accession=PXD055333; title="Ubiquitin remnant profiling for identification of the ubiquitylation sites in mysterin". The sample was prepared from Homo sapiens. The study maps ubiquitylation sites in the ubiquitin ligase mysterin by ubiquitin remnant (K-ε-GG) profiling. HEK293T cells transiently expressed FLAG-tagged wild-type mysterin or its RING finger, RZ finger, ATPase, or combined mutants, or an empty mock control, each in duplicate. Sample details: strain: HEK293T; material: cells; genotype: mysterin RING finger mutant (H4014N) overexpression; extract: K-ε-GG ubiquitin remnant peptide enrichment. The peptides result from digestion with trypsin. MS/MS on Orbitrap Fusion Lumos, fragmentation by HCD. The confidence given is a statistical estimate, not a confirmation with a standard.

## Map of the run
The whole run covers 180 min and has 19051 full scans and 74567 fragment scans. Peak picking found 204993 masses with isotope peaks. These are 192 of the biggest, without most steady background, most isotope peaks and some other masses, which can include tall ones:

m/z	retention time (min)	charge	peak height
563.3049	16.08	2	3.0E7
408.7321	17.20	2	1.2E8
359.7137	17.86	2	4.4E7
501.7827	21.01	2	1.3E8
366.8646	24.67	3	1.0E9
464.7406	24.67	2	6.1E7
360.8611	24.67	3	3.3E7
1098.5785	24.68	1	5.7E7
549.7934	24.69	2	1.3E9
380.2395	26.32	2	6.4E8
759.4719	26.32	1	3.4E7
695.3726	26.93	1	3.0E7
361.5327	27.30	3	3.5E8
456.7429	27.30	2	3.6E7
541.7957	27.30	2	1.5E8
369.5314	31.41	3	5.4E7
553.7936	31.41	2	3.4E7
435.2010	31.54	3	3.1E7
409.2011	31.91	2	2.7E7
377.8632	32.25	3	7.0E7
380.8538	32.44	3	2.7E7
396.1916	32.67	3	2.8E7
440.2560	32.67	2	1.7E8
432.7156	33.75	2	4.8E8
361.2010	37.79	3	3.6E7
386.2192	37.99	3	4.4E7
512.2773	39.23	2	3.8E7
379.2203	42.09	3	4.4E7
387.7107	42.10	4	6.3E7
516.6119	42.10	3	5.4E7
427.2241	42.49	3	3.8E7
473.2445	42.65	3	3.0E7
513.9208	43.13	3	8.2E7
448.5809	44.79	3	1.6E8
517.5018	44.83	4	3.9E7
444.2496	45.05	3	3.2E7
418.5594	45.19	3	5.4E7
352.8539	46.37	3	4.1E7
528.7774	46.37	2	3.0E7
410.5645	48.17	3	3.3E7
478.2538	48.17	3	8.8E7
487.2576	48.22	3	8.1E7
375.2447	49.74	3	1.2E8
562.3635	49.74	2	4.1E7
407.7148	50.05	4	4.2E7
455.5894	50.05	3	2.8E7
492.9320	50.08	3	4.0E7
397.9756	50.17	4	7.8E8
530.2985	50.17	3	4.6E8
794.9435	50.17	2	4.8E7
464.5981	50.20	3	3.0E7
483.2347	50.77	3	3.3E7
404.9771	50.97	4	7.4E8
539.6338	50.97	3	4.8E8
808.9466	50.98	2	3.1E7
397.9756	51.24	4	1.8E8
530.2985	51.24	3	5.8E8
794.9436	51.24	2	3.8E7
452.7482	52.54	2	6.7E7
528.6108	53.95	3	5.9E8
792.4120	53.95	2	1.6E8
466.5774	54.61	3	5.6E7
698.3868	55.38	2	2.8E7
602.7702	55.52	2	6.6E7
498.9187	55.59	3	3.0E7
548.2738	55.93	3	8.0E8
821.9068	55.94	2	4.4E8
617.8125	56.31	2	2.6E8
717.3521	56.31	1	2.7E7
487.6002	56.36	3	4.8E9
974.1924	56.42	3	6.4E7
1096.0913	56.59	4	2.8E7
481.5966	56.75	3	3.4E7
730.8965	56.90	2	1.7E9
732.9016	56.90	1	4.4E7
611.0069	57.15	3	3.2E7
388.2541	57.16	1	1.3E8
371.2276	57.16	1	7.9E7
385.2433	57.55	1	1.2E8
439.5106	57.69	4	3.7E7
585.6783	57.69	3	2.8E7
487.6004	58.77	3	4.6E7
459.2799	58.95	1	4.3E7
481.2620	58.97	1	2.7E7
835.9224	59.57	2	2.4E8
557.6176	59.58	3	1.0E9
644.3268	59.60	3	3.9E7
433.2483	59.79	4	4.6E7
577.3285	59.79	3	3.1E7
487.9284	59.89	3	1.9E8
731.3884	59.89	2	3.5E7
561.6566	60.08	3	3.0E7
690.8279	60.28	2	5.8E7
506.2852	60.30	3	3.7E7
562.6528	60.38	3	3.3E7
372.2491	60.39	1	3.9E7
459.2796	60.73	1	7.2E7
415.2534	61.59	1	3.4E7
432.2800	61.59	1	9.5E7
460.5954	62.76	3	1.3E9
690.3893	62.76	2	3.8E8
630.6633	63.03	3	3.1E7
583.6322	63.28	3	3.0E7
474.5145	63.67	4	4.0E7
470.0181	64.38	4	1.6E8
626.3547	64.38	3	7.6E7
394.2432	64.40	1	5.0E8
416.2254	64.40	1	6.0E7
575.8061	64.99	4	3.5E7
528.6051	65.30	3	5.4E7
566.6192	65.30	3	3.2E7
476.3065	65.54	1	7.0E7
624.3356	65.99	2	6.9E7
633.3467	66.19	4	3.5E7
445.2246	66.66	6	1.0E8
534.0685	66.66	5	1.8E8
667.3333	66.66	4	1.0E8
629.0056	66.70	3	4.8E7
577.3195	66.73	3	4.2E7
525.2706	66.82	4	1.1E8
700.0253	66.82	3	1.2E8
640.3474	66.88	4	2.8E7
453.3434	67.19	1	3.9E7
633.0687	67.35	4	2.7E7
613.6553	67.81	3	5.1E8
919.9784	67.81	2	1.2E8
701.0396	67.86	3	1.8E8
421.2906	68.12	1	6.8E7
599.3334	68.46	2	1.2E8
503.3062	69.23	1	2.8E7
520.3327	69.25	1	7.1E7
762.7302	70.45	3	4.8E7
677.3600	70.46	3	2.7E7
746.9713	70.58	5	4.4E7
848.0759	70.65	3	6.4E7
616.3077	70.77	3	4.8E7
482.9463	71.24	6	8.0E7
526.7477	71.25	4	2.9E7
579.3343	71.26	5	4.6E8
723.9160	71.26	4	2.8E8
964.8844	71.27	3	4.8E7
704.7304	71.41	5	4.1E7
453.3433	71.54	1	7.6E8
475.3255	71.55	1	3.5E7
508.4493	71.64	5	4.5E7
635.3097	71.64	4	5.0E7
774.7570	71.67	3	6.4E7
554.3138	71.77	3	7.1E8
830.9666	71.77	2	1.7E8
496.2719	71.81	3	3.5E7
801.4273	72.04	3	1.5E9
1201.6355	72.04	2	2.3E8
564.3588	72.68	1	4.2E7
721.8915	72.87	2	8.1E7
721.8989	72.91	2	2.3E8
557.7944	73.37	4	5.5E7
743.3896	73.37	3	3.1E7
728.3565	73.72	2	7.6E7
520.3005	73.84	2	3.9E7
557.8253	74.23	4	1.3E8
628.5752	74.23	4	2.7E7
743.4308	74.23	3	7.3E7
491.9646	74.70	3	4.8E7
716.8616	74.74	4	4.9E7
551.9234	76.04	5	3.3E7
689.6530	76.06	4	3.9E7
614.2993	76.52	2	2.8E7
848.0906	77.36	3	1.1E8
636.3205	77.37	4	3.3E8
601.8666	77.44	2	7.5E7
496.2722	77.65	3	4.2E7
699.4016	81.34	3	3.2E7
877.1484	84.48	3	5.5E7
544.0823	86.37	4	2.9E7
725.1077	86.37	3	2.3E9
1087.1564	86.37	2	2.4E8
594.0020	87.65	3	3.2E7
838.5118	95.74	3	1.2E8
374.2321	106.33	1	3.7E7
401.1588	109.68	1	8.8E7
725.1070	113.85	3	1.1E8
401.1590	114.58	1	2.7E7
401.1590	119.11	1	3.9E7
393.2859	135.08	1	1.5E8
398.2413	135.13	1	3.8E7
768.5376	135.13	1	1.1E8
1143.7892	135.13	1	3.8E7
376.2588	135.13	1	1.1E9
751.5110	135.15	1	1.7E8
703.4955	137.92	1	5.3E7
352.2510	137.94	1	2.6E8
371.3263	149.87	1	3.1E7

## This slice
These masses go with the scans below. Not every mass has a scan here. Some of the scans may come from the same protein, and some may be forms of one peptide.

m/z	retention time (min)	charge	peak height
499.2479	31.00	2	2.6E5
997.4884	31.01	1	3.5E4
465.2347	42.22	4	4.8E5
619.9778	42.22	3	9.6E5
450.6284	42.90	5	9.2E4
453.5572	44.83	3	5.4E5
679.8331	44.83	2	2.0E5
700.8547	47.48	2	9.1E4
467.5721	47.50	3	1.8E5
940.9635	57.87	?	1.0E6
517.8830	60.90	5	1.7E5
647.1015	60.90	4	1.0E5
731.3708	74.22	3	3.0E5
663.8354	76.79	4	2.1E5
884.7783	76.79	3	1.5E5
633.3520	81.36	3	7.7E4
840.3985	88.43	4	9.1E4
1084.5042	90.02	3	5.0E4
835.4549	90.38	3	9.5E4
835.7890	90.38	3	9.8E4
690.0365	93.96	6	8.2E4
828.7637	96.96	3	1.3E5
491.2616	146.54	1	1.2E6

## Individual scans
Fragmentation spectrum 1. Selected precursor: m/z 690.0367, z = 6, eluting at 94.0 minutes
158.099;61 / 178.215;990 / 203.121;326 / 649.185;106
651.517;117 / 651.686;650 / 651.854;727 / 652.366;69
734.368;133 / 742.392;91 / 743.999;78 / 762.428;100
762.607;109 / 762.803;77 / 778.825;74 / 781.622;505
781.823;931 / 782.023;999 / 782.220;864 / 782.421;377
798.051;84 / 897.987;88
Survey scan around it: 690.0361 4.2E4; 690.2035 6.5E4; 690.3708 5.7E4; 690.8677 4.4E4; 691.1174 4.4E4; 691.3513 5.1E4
Best match: unassigned

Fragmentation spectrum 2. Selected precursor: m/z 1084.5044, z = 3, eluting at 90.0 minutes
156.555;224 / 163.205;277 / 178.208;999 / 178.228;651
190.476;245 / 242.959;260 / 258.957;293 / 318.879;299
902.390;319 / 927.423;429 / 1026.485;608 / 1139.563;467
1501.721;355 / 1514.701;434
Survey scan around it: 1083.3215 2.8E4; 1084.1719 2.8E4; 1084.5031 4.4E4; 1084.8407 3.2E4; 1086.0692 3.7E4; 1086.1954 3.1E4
Best match: TK[GG]LEPESYLDDMVTC[Carbamidomethyl]SQIVYNYNPEK via the M+1 peak - uncertain
Annotation: 927.423 y7, 1026.485 y8, 1139.563 y9, 1514.701 y12

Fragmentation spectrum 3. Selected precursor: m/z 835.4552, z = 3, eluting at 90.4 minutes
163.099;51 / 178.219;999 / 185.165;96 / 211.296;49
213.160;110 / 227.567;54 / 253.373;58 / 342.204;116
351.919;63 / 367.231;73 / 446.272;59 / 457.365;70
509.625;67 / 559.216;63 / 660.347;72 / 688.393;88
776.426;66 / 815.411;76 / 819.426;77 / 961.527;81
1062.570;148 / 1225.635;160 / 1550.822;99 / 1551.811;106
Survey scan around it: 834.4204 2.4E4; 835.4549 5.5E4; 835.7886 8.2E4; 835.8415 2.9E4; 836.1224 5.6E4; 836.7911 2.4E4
Best match: VIELGLLESPDIYTSSVLEK[GG]GK - probable
Annotation: 185.165 a2, 213.160 b2, 342.204 b3, 446.272 y3, 688.393 y5, 819.426 y14²⁺, 961.527 y8, 1062.570 y9, 1225.635 y10, 1550.822 y13

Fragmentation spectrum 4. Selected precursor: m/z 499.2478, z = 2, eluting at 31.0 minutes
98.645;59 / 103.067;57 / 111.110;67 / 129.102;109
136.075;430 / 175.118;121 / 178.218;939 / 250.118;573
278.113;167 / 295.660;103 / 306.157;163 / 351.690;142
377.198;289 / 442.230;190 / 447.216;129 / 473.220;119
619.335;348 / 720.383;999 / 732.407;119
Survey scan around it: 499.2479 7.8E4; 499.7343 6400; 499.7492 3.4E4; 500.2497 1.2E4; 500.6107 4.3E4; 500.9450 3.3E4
Best match: NYTK[GG]AMR - secure
Annotation: 136.075 imm(Y), 175.118 y1, 250.118 a2, 278.113 b2, 306.157 y2, 351.690 y5-H2O²⁺, 377.198 y3, 442.230 y6²⁺, 619.335 y4, 720.383 y5

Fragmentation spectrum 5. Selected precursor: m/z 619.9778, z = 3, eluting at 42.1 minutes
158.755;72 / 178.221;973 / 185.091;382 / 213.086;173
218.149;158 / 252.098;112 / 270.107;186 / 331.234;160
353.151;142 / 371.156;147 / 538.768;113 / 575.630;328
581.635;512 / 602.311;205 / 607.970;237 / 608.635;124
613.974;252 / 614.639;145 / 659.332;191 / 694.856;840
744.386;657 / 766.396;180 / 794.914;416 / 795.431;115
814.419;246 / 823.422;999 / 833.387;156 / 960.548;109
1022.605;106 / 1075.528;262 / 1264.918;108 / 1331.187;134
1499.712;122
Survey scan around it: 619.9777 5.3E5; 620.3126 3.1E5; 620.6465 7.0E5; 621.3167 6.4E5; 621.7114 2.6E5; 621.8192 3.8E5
Best match: DPGTVANKK[GG]EEEDLAK - probable or DPGTVANK[GG]KEEEDLAK - outside chance
Same sequence; the site is what is uncertain.
Annotation (top candidate): 185.091 a2, 213.086 b2, 218.149 y2, 252.098 b3-H2O, 270.107 b3, 331.234 y3, 353.151 b4-H2O, 371.156 b4, 581.635 y15³⁺, 602.311 y9²⁺, 613.974 prec-H2O³⁺, 659.332 y10²⁺, 694.856 y11²⁺, 744.386 y12²⁺, 794.914 y13²⁺, 814.419 y14-H2O²⁺, 823.422 y14²⁺, 833.387 y7, 1075.528 y8

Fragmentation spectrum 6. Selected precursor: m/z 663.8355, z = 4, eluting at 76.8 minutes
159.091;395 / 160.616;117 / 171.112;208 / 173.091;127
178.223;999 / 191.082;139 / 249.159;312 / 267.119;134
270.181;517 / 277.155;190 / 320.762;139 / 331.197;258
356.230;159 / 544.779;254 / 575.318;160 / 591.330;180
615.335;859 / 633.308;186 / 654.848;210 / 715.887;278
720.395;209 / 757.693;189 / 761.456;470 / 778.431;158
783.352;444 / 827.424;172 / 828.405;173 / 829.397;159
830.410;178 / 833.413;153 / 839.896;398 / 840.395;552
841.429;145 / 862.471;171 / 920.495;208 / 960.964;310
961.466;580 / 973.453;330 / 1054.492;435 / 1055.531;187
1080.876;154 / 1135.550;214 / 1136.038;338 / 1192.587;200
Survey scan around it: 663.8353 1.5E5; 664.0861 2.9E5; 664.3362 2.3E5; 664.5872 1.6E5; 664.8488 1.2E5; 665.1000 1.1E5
Best match: LGVLYWK[GG]LDADKYENDPELEK - probable
Annotation: 159.091 imm(W), 171.112 b2, 270.181 b3, 615.335 y5, 783.352 y13²⁺, 839.896 y14²⁺, 840.395 y14²⁺ iso1, 960.964 y15²⁺, 961.466 y15²⁺ iso1, 973.453 y8, 1135.550 y17²⁺

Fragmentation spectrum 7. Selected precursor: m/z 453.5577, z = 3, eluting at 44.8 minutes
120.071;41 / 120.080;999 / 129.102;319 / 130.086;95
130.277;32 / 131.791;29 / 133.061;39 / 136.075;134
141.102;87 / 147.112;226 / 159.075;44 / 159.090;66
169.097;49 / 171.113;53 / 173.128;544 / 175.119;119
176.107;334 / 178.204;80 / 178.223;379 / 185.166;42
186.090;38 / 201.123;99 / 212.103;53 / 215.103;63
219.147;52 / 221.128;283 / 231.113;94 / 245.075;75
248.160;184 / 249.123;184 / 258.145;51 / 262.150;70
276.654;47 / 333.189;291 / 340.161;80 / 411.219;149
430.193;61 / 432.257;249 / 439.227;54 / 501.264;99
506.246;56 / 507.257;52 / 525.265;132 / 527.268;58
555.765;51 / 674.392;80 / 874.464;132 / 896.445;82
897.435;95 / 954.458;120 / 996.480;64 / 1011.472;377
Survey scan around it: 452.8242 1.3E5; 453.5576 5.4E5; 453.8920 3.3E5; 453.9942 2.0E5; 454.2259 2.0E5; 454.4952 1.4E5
Best match: FTVDEK[GG]NYTK - secure
Annotation: 120.080 imm(F), 129.102 y1-H2O, 130.086 y1-NH3, 136.075 imm(Y), 147.112 y1, 173.128 TV-CO internal, 201.123 TV internal, 215.103 VD internal, 221.128 a2, 231.113 b2-H2O, 245.075 DE internal, 248.160 y2, 249.123 b2, 411.219 y3, 506.246 y7²⁺, 507.257 y4-H2O, 525.265 y4, 896.445 y6, 1011.472 y7

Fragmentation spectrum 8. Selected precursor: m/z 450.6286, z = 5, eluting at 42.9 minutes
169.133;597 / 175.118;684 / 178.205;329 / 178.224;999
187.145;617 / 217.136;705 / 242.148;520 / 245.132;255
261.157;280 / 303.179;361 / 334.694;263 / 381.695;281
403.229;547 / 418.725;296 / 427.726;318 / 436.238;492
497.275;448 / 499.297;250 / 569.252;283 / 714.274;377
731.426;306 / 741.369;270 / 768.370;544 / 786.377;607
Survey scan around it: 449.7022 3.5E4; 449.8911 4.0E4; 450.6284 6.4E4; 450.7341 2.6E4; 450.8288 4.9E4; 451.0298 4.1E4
Best match: IQYTVYDRAENKGTC[Carbamidomethyl]KFR - uncertain
Annotation: 175.118 y1, 242.148 b2, 741.369 b12²⁺, 768.370 y6

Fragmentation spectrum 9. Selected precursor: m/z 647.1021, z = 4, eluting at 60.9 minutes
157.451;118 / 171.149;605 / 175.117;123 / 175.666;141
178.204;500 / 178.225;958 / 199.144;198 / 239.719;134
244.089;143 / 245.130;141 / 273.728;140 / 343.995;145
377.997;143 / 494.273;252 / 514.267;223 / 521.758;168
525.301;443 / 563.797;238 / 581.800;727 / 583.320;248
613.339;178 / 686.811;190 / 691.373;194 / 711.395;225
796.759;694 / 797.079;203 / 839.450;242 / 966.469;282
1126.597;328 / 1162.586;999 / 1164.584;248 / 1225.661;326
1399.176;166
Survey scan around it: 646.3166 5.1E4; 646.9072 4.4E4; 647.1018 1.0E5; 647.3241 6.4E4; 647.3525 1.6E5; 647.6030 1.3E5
Best match: VVTK[GG]TFHGAGLVVPVDKNDVGYR - probable
Annotation: 171.149 a2, 175.117 y1, 199.144 b2, 494.273 y4, 525.301 b4-NH3, 581.800 y10²⁺, 613.339 b11²⁺, 966.469 y8, 1162.586 y10, 1225.661 b11

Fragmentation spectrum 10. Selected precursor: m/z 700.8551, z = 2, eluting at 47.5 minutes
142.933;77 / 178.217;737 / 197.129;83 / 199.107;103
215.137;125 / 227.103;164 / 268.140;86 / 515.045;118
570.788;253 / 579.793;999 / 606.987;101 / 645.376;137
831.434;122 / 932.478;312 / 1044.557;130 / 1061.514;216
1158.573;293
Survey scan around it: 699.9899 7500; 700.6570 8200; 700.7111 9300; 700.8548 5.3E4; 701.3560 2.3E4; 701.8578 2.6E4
Best match: ELPETDADLK[GG]R - secure
Annotation: 199.107 PE-CO internal, 215.137 a2, 227.103 PE internal, 570.788 y9-H2O²⁺, 579.793 y9²⁺, 645.376 y4, 831.434 y6, 932.478 y7, 1061.514 y8, 1158.573 y9

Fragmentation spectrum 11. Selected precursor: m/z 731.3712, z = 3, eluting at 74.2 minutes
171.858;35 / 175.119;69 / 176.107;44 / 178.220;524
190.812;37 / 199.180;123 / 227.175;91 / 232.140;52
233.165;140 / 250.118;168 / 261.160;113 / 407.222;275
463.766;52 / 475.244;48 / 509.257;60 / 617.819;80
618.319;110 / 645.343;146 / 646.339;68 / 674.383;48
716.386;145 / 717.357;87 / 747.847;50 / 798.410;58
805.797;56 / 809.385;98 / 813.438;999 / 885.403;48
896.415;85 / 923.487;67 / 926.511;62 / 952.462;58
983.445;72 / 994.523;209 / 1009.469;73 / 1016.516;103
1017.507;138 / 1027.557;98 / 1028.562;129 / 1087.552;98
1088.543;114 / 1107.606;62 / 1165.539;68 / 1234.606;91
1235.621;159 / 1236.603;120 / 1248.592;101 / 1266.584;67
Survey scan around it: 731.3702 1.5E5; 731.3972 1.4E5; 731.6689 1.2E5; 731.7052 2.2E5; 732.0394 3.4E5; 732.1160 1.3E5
Best match: IFMEK[GG]GDMVTLPAGIYHR - probable
Annotation: 175.119 y1, 233.165 a2, 261.160 b2, 407.222 y7²⁺, 463.766 y8²⁺, 475.244 y3, 645.343 y5, 716.386 y6, 813.438 y7, 926.511 y8, 1027.557 y9, 1165.539 b9, 1248.592 b10-H2O, 1266.584 b10

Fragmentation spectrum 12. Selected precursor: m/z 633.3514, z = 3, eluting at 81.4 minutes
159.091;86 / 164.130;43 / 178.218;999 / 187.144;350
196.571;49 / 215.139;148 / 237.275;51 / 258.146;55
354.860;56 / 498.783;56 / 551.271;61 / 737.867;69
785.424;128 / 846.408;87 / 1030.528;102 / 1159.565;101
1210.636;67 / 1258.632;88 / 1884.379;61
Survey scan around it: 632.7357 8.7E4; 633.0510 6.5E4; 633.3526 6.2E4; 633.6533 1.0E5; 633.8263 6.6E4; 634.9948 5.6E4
Best match: TIIPTLVEAIK[GG]EQDGR via the M+1 peak - probable
Annotation: 187.144 a2, 215.139 b2, 785.424 y13²⁺, 846.408 y6, 1030.528 y8, 1159.565 y9, 1258.632 y10

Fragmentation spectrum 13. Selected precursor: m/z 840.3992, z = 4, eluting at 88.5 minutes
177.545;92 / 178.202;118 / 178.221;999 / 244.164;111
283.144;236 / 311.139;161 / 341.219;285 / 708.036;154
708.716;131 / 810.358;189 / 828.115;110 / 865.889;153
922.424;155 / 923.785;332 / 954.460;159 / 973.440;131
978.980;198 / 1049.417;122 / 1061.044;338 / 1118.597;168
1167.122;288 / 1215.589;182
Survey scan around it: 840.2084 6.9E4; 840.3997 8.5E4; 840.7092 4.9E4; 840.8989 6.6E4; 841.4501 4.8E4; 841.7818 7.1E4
Best match: FYYDPPEFQTIIIGDNK[GG]TQYHMGYFR via the M+1 peak - probable
Annotation: 283.144 a2, 311.139 b2, 810.358 y6, 865.889 y13²⁺, 922.424 y14²⁺, 923.785 y22³⁺, 973.440 y7, 978.980 y15²⁺

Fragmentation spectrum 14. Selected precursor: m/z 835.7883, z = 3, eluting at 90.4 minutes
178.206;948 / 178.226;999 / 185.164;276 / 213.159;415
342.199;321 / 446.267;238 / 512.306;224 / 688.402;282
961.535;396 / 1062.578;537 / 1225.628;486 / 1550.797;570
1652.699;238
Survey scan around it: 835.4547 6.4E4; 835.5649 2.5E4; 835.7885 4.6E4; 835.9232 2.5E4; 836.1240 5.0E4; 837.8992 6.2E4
Best match: VIELGLLESPDIYTSSVLEK[GG]GK via the M+1 peak - probable
Annotation: 185.164 a2, 213.159 b2, 342.199 b3, 446.267 y3, 512.306 b5, 688.402 y5, 961.535 y8, 1062.578 y9, 1225.628 y10, 1550.797 y13

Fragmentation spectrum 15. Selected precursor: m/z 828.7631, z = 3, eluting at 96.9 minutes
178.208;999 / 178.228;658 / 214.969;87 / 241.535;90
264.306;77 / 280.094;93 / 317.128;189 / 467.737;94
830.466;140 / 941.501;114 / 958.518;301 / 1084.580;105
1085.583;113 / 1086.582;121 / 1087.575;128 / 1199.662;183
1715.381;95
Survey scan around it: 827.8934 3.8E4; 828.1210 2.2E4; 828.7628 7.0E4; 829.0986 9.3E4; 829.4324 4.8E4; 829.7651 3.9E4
Best match: GMQLEDLK[GG]QQLQQAEEALVAK - probable
Annotation: 317.128 b3, 830.466 y8, 941.501 y9-NH3, 958.518 y9, 1084.580 y18²⁺, 1086.582 y10, 1199.662 y11

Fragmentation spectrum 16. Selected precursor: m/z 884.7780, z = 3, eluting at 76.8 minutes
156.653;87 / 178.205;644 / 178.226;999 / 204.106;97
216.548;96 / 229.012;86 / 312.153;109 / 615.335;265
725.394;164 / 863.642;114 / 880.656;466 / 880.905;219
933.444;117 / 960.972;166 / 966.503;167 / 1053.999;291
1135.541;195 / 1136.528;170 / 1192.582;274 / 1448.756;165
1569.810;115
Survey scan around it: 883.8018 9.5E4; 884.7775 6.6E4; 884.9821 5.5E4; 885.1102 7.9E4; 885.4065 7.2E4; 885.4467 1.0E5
The same neutral mass as scan 6, in a different charge state and at about the same time. The peaks in common include that scan's y5, y15²⁺ and y17²⁺.
Best match: LGVLYWK[GG]LDADKYENDPELEK - uncertain or LGVLYWKLDADK[GG]YENDPELEK - outside chance
Same sequence; the site is what is uncertain.
Annotation (top candidate): 615.335 y5, 960.972 y15²⁺, 1053.999 y16²⁺, 1135.541 y17²⁺, 1136.528 y9

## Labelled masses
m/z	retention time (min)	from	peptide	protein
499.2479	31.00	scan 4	NYTK[GG]AMR	ADI1
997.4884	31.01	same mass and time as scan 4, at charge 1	NYTK[GG]AMR	ADI1
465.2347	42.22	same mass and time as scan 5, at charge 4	DPGTVANKK[GG]EEEDLAK (site uncertain)	STAM
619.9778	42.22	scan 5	DPGTVANKK[GG]EEEDLAK (site uncertain)	STAM
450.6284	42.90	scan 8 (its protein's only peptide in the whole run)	IQYTVYDRAENKGTC[Carbamidomethyl]KFR (uncertain)	SRPX, if the peptide is right (rests on one peptide)
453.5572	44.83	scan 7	FTVDEK[GG]NYTK	ADI1
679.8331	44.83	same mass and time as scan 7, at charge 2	FTVDEK[GG]NYTK	ADI1
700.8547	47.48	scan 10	ELPETDADLK[GG]R	HPF1 (or a close relative)
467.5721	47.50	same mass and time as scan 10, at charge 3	ELPETDADLK[GG]R	HPF1 (or a close relative)
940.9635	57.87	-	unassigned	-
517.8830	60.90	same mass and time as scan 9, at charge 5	VVTK[GG]TFHGAGLVVPVDKNDVGYR	HPF1
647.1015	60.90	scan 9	VVTK[GG]TFHGAGLVVPVDKNDVGYR	HPF1
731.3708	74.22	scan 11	IFMEK[GG]GDMVTLPAGIYHR	ADI1
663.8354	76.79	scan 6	LGVLYWK[GG]LDADKYENDPELEK	ADI1
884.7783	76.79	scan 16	LGVLYWK[GG]LDADKYENDPELEK (site uncertain)	ADI1
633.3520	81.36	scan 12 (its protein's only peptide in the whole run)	TIIPTLVEAIK[GG]EQDGR via the M+1 peak	DFFB (rests on one peptide)
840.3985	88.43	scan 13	FYYDPPEFQTIIIGDNK[GG]TQYHMGYFR via the M+1 peak	HPF1
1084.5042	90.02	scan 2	TK[GG]LEPESYLDDMVTC[Carbamidomethyl]SQIVYNYNPEK via the M+1 peak (uncertain)	SETX, if the peptide is right
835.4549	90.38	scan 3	VIELGLLESPDIYTSSVLEK[GG]GK	SETX
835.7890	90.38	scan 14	VIELGLLESPDIYTSSVLEK[GG]GK via the M+1 peak	SETX
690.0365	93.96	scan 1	unassigned	-
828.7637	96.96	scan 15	GMQLEDLK[GG]QQLQQAEEALVAK	IKBKG
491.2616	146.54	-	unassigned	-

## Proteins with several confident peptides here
- Scans 4, 6, 7, 11 and 16: 4 peptides of Acireductone dioxygenase (ADI1, Q9BV57). These scans cover residues 34-54 and 117-147 of its 179 residues.
- Scans 9, 10 and 13: 3 peptides of Histone PARylation factor 1 (HPF1, Q9NWY4). These scans cover residues 108-133 and 217-250 of its 346 residues. 1 of the peptides could also come from a close relative.